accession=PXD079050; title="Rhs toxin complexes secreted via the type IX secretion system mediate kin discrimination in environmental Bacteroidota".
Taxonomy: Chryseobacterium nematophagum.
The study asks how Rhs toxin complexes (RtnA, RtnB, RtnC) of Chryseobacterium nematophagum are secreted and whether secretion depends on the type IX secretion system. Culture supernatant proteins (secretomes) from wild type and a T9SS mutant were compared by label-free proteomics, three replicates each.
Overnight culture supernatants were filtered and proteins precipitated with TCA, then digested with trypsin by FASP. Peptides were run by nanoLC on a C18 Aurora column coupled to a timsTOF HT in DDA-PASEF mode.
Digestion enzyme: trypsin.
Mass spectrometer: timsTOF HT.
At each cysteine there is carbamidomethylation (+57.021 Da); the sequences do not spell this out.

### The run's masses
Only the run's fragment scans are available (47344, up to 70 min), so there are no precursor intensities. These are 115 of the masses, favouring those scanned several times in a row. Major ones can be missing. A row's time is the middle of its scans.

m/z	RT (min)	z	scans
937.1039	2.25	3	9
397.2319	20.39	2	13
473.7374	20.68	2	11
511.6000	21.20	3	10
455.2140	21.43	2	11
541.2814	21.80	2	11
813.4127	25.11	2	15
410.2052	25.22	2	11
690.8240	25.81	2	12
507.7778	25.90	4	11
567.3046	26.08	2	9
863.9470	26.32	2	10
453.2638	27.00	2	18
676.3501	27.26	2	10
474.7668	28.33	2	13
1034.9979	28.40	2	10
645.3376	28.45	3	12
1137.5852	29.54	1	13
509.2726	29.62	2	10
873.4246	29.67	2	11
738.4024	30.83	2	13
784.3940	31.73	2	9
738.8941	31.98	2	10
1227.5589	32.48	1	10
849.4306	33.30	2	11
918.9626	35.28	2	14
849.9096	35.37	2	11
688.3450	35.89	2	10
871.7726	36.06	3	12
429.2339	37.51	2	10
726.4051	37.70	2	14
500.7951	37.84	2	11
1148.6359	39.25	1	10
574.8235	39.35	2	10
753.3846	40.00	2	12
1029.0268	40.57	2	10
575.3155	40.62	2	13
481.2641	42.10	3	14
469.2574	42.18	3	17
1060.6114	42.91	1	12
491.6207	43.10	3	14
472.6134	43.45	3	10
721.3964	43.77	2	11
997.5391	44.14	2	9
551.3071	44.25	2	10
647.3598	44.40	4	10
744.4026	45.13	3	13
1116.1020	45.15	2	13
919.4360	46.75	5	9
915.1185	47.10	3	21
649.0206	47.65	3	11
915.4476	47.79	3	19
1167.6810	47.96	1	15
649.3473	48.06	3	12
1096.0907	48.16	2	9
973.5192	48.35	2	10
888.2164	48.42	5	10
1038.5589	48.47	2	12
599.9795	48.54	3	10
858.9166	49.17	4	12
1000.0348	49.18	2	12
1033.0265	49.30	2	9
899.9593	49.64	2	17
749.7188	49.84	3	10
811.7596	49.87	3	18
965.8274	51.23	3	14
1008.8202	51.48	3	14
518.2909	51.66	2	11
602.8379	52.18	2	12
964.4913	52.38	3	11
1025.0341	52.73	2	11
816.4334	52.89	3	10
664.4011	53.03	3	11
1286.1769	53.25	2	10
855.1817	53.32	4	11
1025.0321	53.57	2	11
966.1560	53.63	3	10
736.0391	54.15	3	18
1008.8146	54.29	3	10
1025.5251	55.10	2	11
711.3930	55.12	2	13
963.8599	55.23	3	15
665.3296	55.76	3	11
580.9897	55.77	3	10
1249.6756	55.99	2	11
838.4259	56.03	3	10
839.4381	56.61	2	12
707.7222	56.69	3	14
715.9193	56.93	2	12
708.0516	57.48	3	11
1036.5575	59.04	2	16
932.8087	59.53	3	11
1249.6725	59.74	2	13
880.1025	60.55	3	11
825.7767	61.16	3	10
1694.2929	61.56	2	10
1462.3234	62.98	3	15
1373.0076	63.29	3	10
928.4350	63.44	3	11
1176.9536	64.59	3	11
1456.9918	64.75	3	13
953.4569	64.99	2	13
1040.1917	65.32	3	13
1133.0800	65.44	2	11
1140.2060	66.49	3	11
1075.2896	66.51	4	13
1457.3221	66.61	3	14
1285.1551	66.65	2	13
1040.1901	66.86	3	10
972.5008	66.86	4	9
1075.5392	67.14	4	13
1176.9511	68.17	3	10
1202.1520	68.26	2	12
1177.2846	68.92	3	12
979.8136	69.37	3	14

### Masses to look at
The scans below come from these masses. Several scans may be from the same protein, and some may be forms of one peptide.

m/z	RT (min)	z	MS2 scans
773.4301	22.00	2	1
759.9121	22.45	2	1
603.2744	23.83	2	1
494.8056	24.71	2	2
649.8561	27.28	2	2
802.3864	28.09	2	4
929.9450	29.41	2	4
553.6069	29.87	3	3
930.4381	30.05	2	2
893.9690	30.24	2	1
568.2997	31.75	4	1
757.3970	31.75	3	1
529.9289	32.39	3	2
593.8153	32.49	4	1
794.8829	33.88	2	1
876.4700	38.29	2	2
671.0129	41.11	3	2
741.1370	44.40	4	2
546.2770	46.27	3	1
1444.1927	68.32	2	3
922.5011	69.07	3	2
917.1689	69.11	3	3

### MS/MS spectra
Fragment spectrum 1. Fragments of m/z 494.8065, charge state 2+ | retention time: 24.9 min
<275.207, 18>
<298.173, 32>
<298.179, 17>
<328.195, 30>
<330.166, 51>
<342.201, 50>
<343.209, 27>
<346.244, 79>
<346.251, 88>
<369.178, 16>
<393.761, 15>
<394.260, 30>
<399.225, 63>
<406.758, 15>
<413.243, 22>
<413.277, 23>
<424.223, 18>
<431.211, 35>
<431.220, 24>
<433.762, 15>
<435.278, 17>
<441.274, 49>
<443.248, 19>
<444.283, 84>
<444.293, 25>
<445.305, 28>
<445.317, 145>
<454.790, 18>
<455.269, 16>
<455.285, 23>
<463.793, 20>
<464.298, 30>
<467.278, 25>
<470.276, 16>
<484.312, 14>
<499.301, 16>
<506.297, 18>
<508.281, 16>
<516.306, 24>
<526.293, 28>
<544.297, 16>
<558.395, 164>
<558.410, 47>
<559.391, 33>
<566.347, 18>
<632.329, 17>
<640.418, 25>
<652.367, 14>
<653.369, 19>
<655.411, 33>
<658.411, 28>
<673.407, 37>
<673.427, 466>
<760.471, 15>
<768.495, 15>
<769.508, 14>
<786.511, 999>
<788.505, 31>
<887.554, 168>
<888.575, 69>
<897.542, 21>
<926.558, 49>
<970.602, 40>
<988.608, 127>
Fragment ions: 786.51 (y7); 673.43 (y6); 887.55 (y8); 558.40 (y5); 445.32 (y4); 988.61 (precursor); 444.28 (y8++); 346.24 (y3); 399.23 (int. DIVA); 330.17 (int. TLD); 342.20 (int. LDI); 431.21 (b4); 655.41 (y6-H2O); 298.17 (b3-H2O); 526.29 (b5-H2O); 413.24 (b8-NH3++); 443.25 (int. TLDI); 275.21 (y2); 435.28 (y8-H2O++); 544.30 (b5); 768.50 (y7-H2O); 393.76 (y7++)
Putative peptide: TTLDIVAKK 0.99
Source protein: Fibrobacter succinogenes major paralogous domain-containing protein (D1632_06130, A0A3M7LB12)

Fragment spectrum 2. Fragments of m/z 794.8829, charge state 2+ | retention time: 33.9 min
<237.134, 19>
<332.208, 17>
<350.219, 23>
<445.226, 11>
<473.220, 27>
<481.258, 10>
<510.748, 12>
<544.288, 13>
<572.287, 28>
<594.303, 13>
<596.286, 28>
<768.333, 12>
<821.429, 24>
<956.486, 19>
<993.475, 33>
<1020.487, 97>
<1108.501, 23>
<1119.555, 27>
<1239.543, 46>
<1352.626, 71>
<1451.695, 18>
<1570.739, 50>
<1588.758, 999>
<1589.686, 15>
Fragment ions: 1588.76 (precursor); 1352.63 (y13); 1239.54 (y12); 993.48 (y10); 596.29 (b5); 821.43 (y8); 350.22 (b3); 1108.50 (y11); 237.13 (b2); 1451.70 (y14); 332.21 (b3-H2O); 594.30 (y6); 768.33 (b7); 481.26 (b4)
Putative peptide: HVIMDGN(deam)NLGFTGGR 0.95
Source protein: Fibrobacter succinogenes major paralogous domain-containing protein (D1632_06130, A0A3M7LB12)

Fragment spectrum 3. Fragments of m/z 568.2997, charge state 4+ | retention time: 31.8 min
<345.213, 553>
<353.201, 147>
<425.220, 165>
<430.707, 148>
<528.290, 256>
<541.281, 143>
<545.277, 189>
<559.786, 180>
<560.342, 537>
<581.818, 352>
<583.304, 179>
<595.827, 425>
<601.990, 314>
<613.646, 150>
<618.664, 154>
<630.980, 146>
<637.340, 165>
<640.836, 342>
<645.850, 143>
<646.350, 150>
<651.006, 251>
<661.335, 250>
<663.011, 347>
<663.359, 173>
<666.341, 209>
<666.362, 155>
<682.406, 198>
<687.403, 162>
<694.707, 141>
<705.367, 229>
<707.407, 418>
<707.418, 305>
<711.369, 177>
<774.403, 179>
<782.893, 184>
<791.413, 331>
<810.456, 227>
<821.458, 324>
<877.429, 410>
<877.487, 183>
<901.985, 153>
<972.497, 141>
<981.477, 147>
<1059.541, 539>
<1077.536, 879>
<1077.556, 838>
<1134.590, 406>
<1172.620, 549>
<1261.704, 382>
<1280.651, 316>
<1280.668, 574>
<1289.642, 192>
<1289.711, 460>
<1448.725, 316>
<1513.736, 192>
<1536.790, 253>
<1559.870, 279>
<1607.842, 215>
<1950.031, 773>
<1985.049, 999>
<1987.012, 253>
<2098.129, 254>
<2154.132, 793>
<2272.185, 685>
Fragment ions: 1985.05 (y17); 1077.54 (b10); 1280.67 (y11); 345.21 (y3); 1172.62 (b11-H2O); 1059.54 (b10-H2O); 560.34 (y5); 1289.71 (b12); 595.83 (b11++); 707.41 (y6); 877.43 (b8); 1261.70 (a12); 640.84 (y11++); 821.46 (y7); 2098.13 (y18); 430.71 (b8-NH3++); 981.48 (y8); 972.50 (b9-H2O)
Putative peptide: DGINSRPHISIVCNFSKPTK 0.99
Source protein: oligopeptidase A (D1632_06340, A0A3M7LB48)

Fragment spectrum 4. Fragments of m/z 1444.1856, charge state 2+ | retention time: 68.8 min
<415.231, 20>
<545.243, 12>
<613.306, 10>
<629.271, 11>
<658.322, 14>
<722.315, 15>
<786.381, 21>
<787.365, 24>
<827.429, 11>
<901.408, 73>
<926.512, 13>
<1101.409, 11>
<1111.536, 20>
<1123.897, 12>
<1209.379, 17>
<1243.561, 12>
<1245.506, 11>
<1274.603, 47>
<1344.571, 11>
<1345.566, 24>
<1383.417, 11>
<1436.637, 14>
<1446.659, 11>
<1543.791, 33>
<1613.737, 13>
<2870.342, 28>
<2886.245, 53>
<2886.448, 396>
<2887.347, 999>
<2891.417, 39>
Fragment ions: 2887.35 (precursor); 901.41 (b8); 1274.60 (b11); 1543.79 (b14); 787.37 (b7); 415.23 (y4); 1111.54 (b10); 722.32 (y6); 658.32 (b6); 1613.74 (y14); 545.24 (b5); 1245.51 (y10); 1344.57 (y11)
Putative peptide: VQMDAIQ(deam)NPLYGLVVFCTDCFGPNK 0.50 or VQMDAIQN(deam)PLYGLVVFCTDCFGPNK 0.40
Source protein: Fibrobacter succinogenes major paralogous domain-containing protein (D1632_06130, A0A3M7LB12)

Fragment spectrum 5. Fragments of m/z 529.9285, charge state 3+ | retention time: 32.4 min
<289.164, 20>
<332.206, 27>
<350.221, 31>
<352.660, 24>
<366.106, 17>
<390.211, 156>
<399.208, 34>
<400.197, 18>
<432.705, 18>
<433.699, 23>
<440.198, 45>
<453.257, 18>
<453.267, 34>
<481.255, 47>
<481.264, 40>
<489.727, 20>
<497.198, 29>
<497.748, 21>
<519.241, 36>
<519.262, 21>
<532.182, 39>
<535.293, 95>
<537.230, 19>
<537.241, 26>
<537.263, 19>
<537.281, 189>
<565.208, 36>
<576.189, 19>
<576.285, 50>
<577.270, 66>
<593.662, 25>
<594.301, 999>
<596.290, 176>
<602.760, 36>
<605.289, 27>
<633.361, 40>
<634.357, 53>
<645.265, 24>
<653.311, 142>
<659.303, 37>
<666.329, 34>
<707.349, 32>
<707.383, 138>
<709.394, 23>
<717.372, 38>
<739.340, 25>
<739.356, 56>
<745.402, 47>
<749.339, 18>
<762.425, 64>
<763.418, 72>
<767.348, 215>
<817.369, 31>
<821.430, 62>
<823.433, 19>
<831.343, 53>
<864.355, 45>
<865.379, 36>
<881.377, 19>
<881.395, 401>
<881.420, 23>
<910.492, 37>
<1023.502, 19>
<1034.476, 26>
Against scan 2, this peptide measures about 0.99 Da lighter. The peaks in common include scan 2's b3, b4, b5, y6 and y8. Moved by the same mass: scan 2's b7 to 767.35.
Fragment ions: 594.30 (y6); 881.40 (b8); 767.35 (b7); 537.28 (y5); 596.29 (b5); 390.21 (y4); 653.31 (b6); 707.38 (y7); 577.27 (y6-NH3); 821.43 (y8); 739.36 (a7); 576.29 (y6-H2O); 481.26 (b4); 453.27 (a4); 350.22 (b3); 332.21 (b3-H2O); 1034.48 (b10-NH3); 519.26 (y5-H2O); 497.75 (b9++); 289.16 (y3); 749.34 (b7-H2O)
Putative peptide: HVIMDGNNLGFTGGR 0.99
Source protein: Fibrobacter succinogenes major paralogous domain-containing protein (D1632_06130, A0A3M7LB12)

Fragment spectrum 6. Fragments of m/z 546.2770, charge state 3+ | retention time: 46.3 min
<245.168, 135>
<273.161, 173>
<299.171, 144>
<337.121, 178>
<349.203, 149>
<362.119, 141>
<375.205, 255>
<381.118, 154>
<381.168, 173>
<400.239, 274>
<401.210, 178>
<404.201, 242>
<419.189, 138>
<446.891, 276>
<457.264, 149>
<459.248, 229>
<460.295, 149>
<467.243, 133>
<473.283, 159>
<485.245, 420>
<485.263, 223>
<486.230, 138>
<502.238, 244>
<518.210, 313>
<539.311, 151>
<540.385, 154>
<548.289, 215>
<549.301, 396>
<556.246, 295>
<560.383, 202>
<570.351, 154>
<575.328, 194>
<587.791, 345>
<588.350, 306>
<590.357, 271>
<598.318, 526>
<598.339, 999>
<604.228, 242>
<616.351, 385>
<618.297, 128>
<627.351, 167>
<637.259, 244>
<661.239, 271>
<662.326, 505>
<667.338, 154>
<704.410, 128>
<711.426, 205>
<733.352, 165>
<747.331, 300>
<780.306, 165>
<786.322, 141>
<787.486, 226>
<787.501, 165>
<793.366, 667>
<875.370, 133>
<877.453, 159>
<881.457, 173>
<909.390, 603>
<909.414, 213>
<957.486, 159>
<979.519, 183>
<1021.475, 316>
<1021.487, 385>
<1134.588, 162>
Fragment ions: 598.34 (b6-H2O); 793.37 (y6); 662.33 (y5); 485.25 (b5-H2O); 616.35 (b6); 1021.48 (y8); 588.35 (a6); 446.89 (y11+++); 375.21 (int. LGFG); 502.24 (y8-H2O++); 548.29 (y4); 711.43 (b7-H2O); 957.49 (b9-H2O); 299.17 (b3); 486.23 (b5-NH3)
Putative peptide: QLGFGILDMNYHTK 0.90
Source protein: oligopeptidase A (D1632_06340, A0A3M7LB48)

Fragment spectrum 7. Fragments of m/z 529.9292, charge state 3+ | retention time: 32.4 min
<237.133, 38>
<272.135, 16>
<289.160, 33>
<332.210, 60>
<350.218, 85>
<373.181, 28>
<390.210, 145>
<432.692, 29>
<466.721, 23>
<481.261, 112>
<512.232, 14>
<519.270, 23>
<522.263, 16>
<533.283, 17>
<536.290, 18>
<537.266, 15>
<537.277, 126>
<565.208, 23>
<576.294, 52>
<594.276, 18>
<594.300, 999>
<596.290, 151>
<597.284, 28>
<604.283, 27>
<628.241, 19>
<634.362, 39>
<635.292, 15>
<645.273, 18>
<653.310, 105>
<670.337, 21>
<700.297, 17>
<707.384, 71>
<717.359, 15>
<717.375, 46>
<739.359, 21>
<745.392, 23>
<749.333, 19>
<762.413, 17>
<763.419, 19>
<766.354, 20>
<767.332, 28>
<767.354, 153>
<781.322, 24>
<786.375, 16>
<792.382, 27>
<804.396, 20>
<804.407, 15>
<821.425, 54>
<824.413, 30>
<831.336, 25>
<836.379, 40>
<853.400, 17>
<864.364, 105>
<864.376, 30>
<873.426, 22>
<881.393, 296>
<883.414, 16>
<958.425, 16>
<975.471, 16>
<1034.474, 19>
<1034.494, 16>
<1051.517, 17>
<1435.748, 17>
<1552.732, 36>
The same precursor as scan 5 and at about the same time. Recurring here: scan 5's b7, b8, y3, y4, y5, y6, y7 and y8.
Fragment ions: 594.30 (y6); 881.39 (b8); 767.35 (b7); 596.29 (b5); 390.21 (y4); 537.28 (y5); 481.26 (b4); 653.31 (b6); 864.36 (b8-NH3); 350.22 (b3); 707.38 (y7); 332.21 (b3-H2O); 821.43 (y8); 576.29 (y6-H2O); 237.13 (b2); 289.16 (y3); 432.69 (b8-NH3++); 373.18 (y4-NH3); 519.27 (y5-H2O); 739.36 (a7); 804.40 (y8-NH3); 1034.47 (b10-NH3); 749.33 (b7-H2O); 1051.52 (b10); 853.40 (a8); 272.14 (y3-NH3); 975.47 (y10-NH3); 635.29 (b6-H2O); 717.36 (y14-NH3++)
Putative peptide: HVIMDGNNLGFTGGR 0.99
Source protein: Fibrobacter succinogenes major paralogous domain-containing protein (D1632_06130, A0A3M7LB12)

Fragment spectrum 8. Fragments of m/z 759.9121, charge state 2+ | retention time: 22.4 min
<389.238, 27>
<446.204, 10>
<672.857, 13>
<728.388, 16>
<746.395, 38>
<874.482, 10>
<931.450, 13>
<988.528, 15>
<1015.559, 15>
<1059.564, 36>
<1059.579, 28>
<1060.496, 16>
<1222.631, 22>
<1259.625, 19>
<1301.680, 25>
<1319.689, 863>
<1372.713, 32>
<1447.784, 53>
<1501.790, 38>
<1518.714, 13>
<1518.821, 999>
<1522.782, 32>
Fragment ions: 1518.82 (precursor); 1319.69 (y11); 1447.78 (y12); 746.40 (y6); 1059.56 (y9); 1372.71 (b12); 389.24 (y3); 1301.68 (y11-H2O); 1222.63 (y10); 1259.63 (b11); 728.39 (y6-H2O); 988.53 (y8); 1015.56 (b9); 446.20 (int. PYAN); 874.48 (y7)
Putative peptide: AKPYANKEIDELK 0.99
Source protein: oligopeptidase A (D1632_06340, A0A3M7LB48)

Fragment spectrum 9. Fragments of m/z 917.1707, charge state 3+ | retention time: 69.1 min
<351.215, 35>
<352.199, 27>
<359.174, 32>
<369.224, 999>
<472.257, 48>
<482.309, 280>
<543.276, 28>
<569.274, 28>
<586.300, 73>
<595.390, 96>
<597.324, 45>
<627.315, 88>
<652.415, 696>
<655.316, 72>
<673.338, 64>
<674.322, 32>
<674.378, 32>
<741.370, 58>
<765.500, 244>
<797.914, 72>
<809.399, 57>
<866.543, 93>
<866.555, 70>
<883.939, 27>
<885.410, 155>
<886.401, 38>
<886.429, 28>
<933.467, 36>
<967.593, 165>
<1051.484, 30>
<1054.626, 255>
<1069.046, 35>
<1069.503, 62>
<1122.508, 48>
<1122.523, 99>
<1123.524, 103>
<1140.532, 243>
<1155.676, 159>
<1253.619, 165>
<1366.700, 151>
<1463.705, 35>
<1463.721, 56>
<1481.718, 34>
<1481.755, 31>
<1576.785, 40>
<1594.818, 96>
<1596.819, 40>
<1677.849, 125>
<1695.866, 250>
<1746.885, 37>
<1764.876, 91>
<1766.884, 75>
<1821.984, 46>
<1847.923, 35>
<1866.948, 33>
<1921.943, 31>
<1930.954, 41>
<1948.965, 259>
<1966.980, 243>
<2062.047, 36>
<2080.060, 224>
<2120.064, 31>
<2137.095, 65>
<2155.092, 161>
Fragment ions: 369.22 (y3); 652.42 (y6); 482.31 (y4); 1054.63 (y10); 1695.87 (b17); 765.50 (y7); 1966.98 (b20-H2O); 1140.53 (b12); 2080.06 (b21-H2O); 1253.62 (b13); 967.59 (y9); 2155.09 (b22); 1155.68 (y11); 885.41 (b9); 1366.70 (b14); 1677.85 (b17-H2O); 1123.52 (b12-H2O isotope); 1122.52 (b12-H2O); 1594.82 (b16); 595.39 (y5); 866.54 (y8); 1764.88 (b18-H2O); 586.30 (b6); 655.32 (b7-H2O); 2137.10 (b22-H2O); 673.34 (b7); 1069.50 (b11); 1463.72 (b15-H2O); 472.26 (b5); 597.32 (int. PSAILD); 1576.79 (b16-H2O); 351.22 (y3-H2O); 1481.72 (b15); 359.17 (b4); 1051.48 (b11-H2O); 569.27 (b6-NH3); 352.20 (y3-NH3)
Putative peptide: IGMGINSPDPSAILDLTSTTLGLLPPR 0.99
Source protein: Fibrobacter succinogenes major paralogous domain-containing protein (D1632_06130, A0A3M7LB12)

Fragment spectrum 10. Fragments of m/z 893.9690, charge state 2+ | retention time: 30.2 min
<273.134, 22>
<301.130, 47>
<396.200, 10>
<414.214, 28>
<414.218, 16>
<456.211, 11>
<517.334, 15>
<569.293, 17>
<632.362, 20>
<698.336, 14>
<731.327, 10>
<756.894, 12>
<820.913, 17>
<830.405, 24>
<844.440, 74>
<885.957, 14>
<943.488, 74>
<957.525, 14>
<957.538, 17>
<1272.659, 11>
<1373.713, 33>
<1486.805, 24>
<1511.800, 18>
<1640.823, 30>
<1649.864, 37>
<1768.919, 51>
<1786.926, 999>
Fragment ions: 1786.93 (precursor); 844.44 (y7); 943.49 (b8); 301.13 (b2); 1649.86 (y14); 1373.71 (y12); 1640.82 (b14); 414.21 (b3); 1486.81 (y13); 830.41 (b7); 273.13 (a2); 632.36 (y5); 569.29 (int. PDDKI); 820.91 (b14++); 517.33 (y4); 698.34 (int. PDDKIE); 957.53 (y8); 1272.66 (y11); 456.21 (int. PDDK); 396.20 (b3-H2O)
Putative peptide: HYITSEVLPDDKIEK 0.99
Source protein: oligopeptidase A (D1632_06340, A0A3M7LB48)

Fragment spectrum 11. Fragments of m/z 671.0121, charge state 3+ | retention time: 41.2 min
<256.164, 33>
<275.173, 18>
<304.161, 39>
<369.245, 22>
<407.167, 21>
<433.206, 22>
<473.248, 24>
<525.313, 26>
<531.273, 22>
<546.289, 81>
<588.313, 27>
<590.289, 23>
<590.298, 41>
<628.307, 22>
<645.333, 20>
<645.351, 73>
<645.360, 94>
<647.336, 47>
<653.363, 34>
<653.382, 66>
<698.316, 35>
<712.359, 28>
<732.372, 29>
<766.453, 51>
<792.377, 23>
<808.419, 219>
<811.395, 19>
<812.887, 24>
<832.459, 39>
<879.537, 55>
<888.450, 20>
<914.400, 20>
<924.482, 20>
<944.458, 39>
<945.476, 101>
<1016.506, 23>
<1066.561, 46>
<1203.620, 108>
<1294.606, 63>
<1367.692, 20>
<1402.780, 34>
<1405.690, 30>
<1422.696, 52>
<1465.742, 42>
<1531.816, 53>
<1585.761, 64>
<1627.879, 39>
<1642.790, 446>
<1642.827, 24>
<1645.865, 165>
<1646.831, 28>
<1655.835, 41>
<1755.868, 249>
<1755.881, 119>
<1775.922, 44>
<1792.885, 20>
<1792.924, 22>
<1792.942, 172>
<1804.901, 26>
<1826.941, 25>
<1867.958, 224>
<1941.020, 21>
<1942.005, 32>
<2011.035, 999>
Fragment ions: 2011.04 (precursor); 1642.79 (y13); 1755.87 (y14); 808.42 (y6); 1203.62 (b11); 945.48 (y7); 645.36 (y5); 546.29 (y4); 1585.76 (y12); 1294.61 (y10); 1422.70 (y11); 647.34 (y16+++); 1066.56 (b10); 1465.74 (b13); 590.30 (y9++); 832.46 (b8); 304.16 (y2); 256.16 (b3); 1405.69 (y11-NH3); 473.25 (y7++); 812.89 (y13-H2O++); 1016.51 (y8); 369.25 (b4); 433.21 (y3)
Putative peptide: AALLGYKDYAHYVLEER 0.99
Source protein: oligopeptidase A (D1632_06340, A0A3M7LB48)

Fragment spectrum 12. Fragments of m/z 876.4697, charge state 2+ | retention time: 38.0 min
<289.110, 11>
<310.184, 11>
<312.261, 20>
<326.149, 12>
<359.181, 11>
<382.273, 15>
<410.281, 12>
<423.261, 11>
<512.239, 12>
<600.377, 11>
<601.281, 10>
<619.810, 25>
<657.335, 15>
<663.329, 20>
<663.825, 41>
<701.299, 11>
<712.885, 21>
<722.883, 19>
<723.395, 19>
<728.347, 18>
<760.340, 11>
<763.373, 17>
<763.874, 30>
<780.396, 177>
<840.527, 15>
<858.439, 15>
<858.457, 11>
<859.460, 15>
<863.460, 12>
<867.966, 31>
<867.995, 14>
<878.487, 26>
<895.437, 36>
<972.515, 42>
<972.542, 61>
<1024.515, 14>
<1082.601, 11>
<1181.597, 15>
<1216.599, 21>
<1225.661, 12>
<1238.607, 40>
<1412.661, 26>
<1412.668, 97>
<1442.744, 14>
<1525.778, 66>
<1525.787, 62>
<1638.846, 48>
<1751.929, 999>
Fragment ions: 1751.93 (precursor); 780.40 (y6); 1412.67 (y13); 1525.78 (y14); 972.54 (b10); 1638.85 (y15); 1238.61 (y11); 895.44 (y7); 867.97 (precursor-NH3++); 763.87 (y14++ isotope); 619.81 (y11++); 712.89 (b14-H2O++); 312.26 (a3); 663.33 (y12++); 763.37 (y14++); 1181.60 (y10); 1442.74 (b14); 423.26 (y3)
Putative peptide: ILLSSGGTKDPMELYK 0.99
Source protein: oligopeptidase A (D1632_06340, A0A3M7LB48)

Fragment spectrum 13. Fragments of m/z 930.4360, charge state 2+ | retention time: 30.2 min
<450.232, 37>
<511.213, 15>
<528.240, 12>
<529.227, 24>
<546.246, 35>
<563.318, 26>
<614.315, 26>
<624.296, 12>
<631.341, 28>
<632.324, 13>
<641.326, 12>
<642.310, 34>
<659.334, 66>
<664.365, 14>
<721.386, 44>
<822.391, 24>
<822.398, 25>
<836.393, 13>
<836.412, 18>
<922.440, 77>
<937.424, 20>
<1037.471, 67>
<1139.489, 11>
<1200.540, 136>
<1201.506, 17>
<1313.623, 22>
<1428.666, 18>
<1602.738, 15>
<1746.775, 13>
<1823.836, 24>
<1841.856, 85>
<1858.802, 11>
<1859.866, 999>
Fragment ions: 1859.87 (precursor); 659.33 (b7); 721.39 (y7); 450.23 (y4); 546.25 (b6); 642.31 (b7-NH3); 631.34 (a7); 563.32 (y5); 822.40 (b8); 529.23 (b6-NH3); 937.42 (b9); 836.41 (y8); 1428.67 (y13); 1602.74 (y15); 664.37 (y6); 1746.78 (y17); 836.39 (y16-H2O++); 641.33 (b7-H2O); 528.24 (b6-H2O); 1139.49 (b11)
Putative peptide: LGSSSNIYN(deam)SDGTLSSTR 0.80 or LGSSSNIYNSDGTLSSTR picked at isotope +1 0.10 or LGSSSN(deam)IYNSDGTLSSTR 0.05
Source protein: Fibrobacter succinogenes major paralogous domain-containing protein (D1632_06130, A0A3M7LB12)

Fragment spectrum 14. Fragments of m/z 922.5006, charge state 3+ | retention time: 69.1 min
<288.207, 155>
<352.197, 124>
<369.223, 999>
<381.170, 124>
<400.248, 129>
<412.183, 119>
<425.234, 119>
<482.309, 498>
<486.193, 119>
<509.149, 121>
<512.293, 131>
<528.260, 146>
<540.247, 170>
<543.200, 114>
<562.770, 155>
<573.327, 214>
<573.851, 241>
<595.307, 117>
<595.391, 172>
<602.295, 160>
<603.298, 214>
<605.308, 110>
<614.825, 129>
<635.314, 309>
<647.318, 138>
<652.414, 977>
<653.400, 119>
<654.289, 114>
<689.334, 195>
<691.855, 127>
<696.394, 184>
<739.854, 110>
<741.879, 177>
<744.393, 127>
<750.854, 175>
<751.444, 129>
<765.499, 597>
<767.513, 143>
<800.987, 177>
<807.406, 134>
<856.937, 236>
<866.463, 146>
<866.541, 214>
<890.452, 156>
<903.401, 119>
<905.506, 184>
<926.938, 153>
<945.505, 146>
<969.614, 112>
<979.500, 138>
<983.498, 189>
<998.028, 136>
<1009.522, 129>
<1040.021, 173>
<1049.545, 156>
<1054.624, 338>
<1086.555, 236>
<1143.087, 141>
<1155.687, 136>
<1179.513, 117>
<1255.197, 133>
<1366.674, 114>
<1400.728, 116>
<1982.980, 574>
Against scan 9, the neutral mass is about 15.99 Da heavier. Recurring here: scan 9's y3, y4, y5, y6, y7, y8, y10 and y11. Shifted by that mass: that scan's b6 to 602.30, b7 to 689.33.
Fragment ions: 369.22 (y3); 652.41 (y6); 765.50 (y7); 1982.98 (b20-H2O); 482.31 (y4); 1054.62 (y10); 866.54 (y8); 689.33 (b7); 595.39 (y5); 602.30 (b6); 1155.69 (y11); 352.20 (y3-NH3)
Putative peptide: IGM(ox)GINSPDPSAILDLTSTTLGLLPPR 0.90
Source protein: Fibrobacter succinogenes major paralogous domain-containing protein (D1632_06130, A0A3M7LB12)

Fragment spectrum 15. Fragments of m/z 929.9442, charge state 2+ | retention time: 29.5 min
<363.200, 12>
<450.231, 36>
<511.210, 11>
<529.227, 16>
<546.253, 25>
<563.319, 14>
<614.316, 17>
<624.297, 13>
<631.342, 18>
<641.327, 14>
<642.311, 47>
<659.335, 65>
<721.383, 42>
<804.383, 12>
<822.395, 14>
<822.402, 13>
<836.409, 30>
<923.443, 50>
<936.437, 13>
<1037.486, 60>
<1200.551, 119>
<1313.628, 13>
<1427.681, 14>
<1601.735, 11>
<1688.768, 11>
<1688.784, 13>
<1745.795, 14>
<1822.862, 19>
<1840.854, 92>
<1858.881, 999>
Fragment ions: 1858.88 (precursor); 1200.55 (y11); 659.34 (b7); 1037.49 (y10); 923.44 (y9); 642.31 (b7-NH3); 721.38 (y7); 450.23 (y4); 836.41 (y8); 546.25 (b6); 631.34 (a7); 529.23 (b6-NH3); 1745.80 (y17); 641.33 (b7-H2O); 1427.68 (y13); 563.32 (y5); 936.44 (b9); 1313.63 (y12); 822.40 (b8); 363.20 (y3); 804.38 (b8-H2O); 1688.77 (y16); 1601.74 (y15)
Putative peptide: LGSSSNIYNSDGTLSSTR 0.99
Source protein: Fibrobacter succinogenes major paralogous domain-containing protein (D1632_06130, A0A3M7LB12)

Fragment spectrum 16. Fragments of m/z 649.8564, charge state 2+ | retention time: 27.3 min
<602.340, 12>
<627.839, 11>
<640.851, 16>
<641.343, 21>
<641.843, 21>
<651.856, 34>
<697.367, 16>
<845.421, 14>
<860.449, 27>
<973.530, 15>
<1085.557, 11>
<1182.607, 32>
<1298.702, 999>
Fragment ions: 1298.70 (precursor); 1182.61 (y10-NH3); 641.34 (precursor-NH3++); 641.84 (precursor-NH3++ isotope); 697.37 (b6); 640.85 (precursor-H2O++); 845.42 (y7); 602.34 (y5); 1085.56 (y9-NH3)
Putative peptide: VPTRNEWGALR 0.60
Source protein: Fibrobacter succinogenes major paralogous domain-containing protein (D1632_06130, A0A3M7LB12), if the peptide is right

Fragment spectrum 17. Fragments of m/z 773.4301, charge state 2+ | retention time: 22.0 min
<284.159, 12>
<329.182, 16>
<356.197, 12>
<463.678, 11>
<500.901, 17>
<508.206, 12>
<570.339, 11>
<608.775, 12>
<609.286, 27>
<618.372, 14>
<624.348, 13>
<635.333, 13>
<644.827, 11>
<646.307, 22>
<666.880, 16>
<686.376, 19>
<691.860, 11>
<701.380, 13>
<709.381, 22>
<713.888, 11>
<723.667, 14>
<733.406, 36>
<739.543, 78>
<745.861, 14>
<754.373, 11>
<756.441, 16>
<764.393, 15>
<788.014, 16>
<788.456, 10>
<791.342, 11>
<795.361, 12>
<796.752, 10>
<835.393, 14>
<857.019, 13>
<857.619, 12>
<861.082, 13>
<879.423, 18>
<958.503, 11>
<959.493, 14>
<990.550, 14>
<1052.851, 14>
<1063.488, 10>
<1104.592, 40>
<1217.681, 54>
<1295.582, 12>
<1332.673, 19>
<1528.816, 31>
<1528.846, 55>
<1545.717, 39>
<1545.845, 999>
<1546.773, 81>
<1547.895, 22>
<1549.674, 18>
Fragment ions: 1545.85 (precursor); 1217.68 (y10); 1104.59 (y9); 733.41 (y6); 329.18 (b4); 618.37 (y5); 990.55 (y8); 691.86 (b13-NH3++)
Putative peptide: SGALLNEKDKETLK 0.90
Source protein: oligopeptidase A (D1632_06340, A0A3M7LB48)

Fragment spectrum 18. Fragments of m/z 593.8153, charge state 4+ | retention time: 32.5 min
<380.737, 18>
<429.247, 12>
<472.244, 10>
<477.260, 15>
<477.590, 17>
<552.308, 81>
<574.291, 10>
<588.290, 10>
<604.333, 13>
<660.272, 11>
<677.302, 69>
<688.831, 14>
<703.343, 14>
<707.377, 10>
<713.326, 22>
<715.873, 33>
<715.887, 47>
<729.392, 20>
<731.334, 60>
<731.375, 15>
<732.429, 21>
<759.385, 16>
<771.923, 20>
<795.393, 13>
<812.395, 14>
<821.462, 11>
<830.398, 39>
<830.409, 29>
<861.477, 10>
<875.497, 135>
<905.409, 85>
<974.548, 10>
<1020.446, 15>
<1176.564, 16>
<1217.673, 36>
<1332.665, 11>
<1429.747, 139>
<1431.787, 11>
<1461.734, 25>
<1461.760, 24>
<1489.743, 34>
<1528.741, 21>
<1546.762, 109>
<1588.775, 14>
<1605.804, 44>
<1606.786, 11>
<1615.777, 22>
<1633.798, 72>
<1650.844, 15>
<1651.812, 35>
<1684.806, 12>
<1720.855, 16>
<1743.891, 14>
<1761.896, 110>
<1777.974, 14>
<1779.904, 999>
Compared with scan 10, this peptide measures about 585.31 Da heavier. Shared peaks include that scan's b7. Shifted by that mass: scan 10's y5 to 1217.67 (y10 here), y7 to 1429.75 (y12 here).
Fragment ions: 1429.75 (y12); 731.33 (b6); 1217.67 (y10); 830.41 (b7); 713.33 (b6-H2O); 732.43 (y6); 771.92 (y13++); 477.59 (y12+++ isotope); 477.26 (y12+++); 703.34 (a6); 812.40 (b7-H2O); 604.33 (y5); 821.46 (y14++); 472.24 (b8++); 974.55 (y8); 861.48 (y7)
Putative peptide: HYITSEVLPDDKIEKIEQSK 0.90
Source protein: oligopeptidase A (D1632_06340, A0A3M7LB48)

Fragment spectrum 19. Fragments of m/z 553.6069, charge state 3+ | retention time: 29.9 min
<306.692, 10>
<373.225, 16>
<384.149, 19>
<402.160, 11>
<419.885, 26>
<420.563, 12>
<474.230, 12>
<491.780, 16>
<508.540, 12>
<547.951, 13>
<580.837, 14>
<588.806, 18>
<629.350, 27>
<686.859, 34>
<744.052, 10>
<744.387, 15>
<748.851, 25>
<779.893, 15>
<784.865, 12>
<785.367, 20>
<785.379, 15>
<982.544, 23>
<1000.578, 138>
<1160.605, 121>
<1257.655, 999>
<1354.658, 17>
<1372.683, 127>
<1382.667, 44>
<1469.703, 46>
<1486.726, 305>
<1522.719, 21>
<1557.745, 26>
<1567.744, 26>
Fragment ions: 1257.66 (y11); 1486.73 (y13); 1000.58 (y9); 1372.68 (y12); 1160.61 (y10); 1469.70 (y13-NH3); 1557.75 (y14); 982.54 (y9-H2O); 384.15 (b4-H2O); 1354.66 (y12-H2O); 491.78 (y9-H2O++); 373.23 (y3); 402.16 (b4)
Putative peptide: TANDPCPAGFRVPTR 0.99
Source protein: Fibrobacter succinogenes major paralogous domain-containing protein (D1632_06130, A0A3M7LB12)

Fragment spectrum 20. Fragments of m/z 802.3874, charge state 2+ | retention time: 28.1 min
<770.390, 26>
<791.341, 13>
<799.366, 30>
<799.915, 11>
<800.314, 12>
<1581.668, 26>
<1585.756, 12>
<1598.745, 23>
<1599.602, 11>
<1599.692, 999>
Fragment ions: 770.39 (precursor-CH4SO++)
Putative peptide: HVIM(ox)DGNNLGFTGGR 0.60
Source protein: Fibrobacter succinogenes major paralogous domain-containing protein (D1632_06130, A0A3M7LB12), if the peptide is right

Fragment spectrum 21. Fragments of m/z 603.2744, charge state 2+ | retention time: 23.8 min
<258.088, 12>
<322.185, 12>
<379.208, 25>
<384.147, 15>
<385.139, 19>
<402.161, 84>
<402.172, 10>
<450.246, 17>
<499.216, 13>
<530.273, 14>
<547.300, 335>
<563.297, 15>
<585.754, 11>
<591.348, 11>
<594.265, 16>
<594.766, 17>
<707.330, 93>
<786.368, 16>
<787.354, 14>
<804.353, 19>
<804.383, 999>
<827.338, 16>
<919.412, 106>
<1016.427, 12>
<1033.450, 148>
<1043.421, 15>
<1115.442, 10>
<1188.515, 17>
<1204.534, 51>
Against scan 19, this peptide measures about 453.26 Da lighter. Recurring here: scan 19's b4. Shifted by that mass: scan 19's y9 to 547.30 (y5 here), y10 to 707.33 (y6 here), y11 to 804.38 (y7 here), y12 to 919.41 (y8 here), y13 to 1033.45 (y9 here).
Fragment ions: 804.38 (y7); 547.30 (y5); 1033.45 (y9); 919.41 (y8); 707.33 (y6); 402.16 (b4); 379.21 (y3); 385.14 (b4-NH3); 594.77 (precursor-NH3++); 450.25 (y4); 594.27 (precursor-H2O++); 827.34 (b8); 384.15 (b4-H2O); 787.35 (y7-NH3); 530.27 (y5-NH3); 499.22 (b5); 322.19 (y2); 1016.43 (y9-NH3)
Putative peptide: TANDPCPAGFR 0.99
Source protein: Fibrobacter succinogenes major paralogous domain-containing protein (D1632_06130, A0A3M7LB12)

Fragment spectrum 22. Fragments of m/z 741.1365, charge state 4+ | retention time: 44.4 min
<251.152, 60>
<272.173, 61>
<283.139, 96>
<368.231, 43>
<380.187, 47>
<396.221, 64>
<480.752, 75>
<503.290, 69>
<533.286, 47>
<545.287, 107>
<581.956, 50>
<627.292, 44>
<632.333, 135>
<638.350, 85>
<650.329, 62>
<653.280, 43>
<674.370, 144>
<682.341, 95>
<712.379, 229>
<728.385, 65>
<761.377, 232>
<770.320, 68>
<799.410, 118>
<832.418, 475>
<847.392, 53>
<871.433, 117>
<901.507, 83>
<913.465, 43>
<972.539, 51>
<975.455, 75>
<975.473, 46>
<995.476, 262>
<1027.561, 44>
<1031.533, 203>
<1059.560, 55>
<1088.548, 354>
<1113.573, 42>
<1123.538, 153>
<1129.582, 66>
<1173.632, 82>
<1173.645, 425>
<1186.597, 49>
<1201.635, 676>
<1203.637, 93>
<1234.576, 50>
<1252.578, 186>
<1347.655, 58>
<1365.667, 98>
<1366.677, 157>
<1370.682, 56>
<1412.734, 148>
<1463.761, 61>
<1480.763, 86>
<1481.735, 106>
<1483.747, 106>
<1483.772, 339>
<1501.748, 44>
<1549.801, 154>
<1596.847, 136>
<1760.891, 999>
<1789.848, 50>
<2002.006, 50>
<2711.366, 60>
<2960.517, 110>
Fragment ions: 1760.89 (y15); 1201.64 (b11); 832.42 (y7); 1088.55 (b10); 1483.77 (b14); 995.48 (y8); 761.38 (y6); 1031.53 (b9); 1252.58 (y10); 1366.68 (y11 isotope); 1549.80 (y13); 1123.54 (y9); 1412.73 (b13); 1596.85 (b15); 632.33 (y5); 1365.67 (y11); 283.14 (b7+++); 638.35 (int. PNAILE); 1173.63 (a11); 480.75 (b8++); 503.29 (y4); 396.22 (int. IPNA); 251.15 (b2); 2711.37 (y24); 1347.66 (y11-H2O); 847.39 (b7); 2002.01 (y18); 1234.58 (y10-H2O)
Putative peptide: HITHKDDLAGIPNAILEQYAEEAKER 0.99
Source protein: oligopeptidase A (D1632_06340, A0A3M7LB48)

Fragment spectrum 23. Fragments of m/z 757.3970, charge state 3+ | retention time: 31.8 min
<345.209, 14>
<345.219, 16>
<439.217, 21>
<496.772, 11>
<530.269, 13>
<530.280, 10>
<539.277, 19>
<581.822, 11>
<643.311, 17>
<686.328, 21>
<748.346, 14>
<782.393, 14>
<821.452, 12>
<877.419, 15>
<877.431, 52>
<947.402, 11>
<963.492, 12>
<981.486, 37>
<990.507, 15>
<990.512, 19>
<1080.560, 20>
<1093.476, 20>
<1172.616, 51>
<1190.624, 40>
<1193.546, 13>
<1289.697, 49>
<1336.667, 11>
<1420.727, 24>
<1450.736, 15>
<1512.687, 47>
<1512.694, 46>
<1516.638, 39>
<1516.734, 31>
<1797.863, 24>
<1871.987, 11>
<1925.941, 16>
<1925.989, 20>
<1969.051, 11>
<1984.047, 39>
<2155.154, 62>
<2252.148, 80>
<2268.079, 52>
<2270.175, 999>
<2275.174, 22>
Same neutral mass as scan 3, at another charge and at about the same time. The peaks in common include that scan's b8, b12, y3, y7 and y8.
Fragment ions: 2270.18 (precursor); 2155.15 (y19); 877.43 (b8); 1172.62 (b11-H2O); 1289.70 (b12); 1190.62 (b11); 981.49 (y8); 1797.86 (b16); 439.22 (b8++); 1080.56 (y9); 539.28 (b10++); 990.51 (b9); 643.31 (b6); 1925.94 (b17); 782.39 (b14++); 345.21 (y3); 530.27 (b10-H2O++); 963.49 (b17++); 821.45 (y7)
Putative peptide: DGINSRPHISIVCNFSKPTK 0.99
Source protein: oligopeptidase A (D1632_06340, A0A3M7LB48)

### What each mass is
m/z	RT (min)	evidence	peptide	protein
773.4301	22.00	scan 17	SGALLNEKDKETLK	oligopeptidase A (A0A3M7LB48)
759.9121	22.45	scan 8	AKPYANKEIDELK	oligopeptidase A (A0A3M7LB48)
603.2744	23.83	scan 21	TANDPCPAGFR	Fibrobacter succinogenes major paralogous domain-containing protein (A0A3M7LB12)
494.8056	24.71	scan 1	TTLDIVAKK	Fibrobacter succinogenes major paralogous domain-containing protein (A0A3M7LB12)
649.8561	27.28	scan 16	VPTRNEWGALR (uncertain)	Fibrobacter succinogenes major paralogous domain-containing protein (A0A3M7LB12), if the peptide is right
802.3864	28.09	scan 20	HVIM(ox)DGNNLGFTGGR (uncertain)	Fibrobacter succinogenes major paralogous domain-containing protein (A0A3M7LB12), if the peptide is right
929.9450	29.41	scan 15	LGSSSNIYNSDGTLSSTR	Fibrobacter succinogenes major paralogous domain-containing protein (A0A3M7LB12)
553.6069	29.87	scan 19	TANDPCPAGFRVPTR	Fibrobacter succinogenes major paralogous domain-containing protein (A0A3M7LB12)
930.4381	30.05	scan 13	LGSSSNIYN(deam)SDGTLSSTR (modification uncertain)	Fibrobacter succinogenes major paralogous domain-containing protein (A0A3M7LB12)
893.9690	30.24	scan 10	HYITSEVLPDDKIEK	oligopeptidase A (A0A3M7LB48)
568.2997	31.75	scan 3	DGINSRPHISIVCNFSKPTK	oligopeptidase A (A0A3M7LB48)
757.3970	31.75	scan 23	DGINSRPHISIVCNFSKPTK	oligopeptidase A (A0A3M7LB48)
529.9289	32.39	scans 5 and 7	HVIMDGNNLGFTGGR	Fibrobacter succinogenes major paralogous domain-containing protein (A0A3M7LB12)
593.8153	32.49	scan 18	HYITSEVLPDDKIEKIEQSK	oligopeptidase A (A0A3M7LB48)
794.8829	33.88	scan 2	HVIMDGN(deam)NLGFTGGR	Fibrobacter succinogenes major paralogous domain-containing protein (A0A3M7LB12)
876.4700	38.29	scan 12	ILLSSGGTKDPMELYK	oligopeptidase A (A0A3M7LB48)
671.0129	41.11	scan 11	AALLGYKDYAHYVLEER	oligopeptidase A (A0A3M7LB48)
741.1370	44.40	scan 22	HITHKDDLAGIPNAILEQYAEEAKER	oligopeptidase A (A0A3M7LB48)
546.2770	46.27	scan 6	QLGFGILDMNYHTK	oligopeptidase A (A0A3M7LB48)
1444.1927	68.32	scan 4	VQMDAIQ(deam)NPLYGLVVFCTDCFGPNK (site uncertain)	Fibrobacter succinogenes major paralogous domain-containing protein (A0A3M7LB12)
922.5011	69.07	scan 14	IGM(ox)GINSPDPSAILDLTSTTLGLLPPR	Fibrobacter succinogenes major paralogous domain-containing protein (A0A3M7LB12)
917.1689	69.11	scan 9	IGMGINSPDPSAILDLTSTTLGLLPPR	Fibrobacter succinogenes major paralogous domain-containing protein (A0A3M7LB12)

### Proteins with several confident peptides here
- Scans 1, 2, 4, 5, 7, 9, 13, 14, 15, 19 and 21: 7 peptides of Fibrobacter succinogenes major paralogous domain-containing protein (D1632_06130, A0A3M7LB12). These scans cover residues 29-37, 110-169, 173-197 and 514-528 of its 632 residues. Scans 16 and 20 may belong here too.
- Scans 3, 6, 8, 10, 11, 12, 17, 18, 22 and 23: 9 peptides of oligopeptidase A (D1632_06340, A0A3M7LB48). These scans cover residues 143-156, 183-208, 269-285, 304-316, 430-449, 516-535, 546-559 and 639-654 of its 672 residues.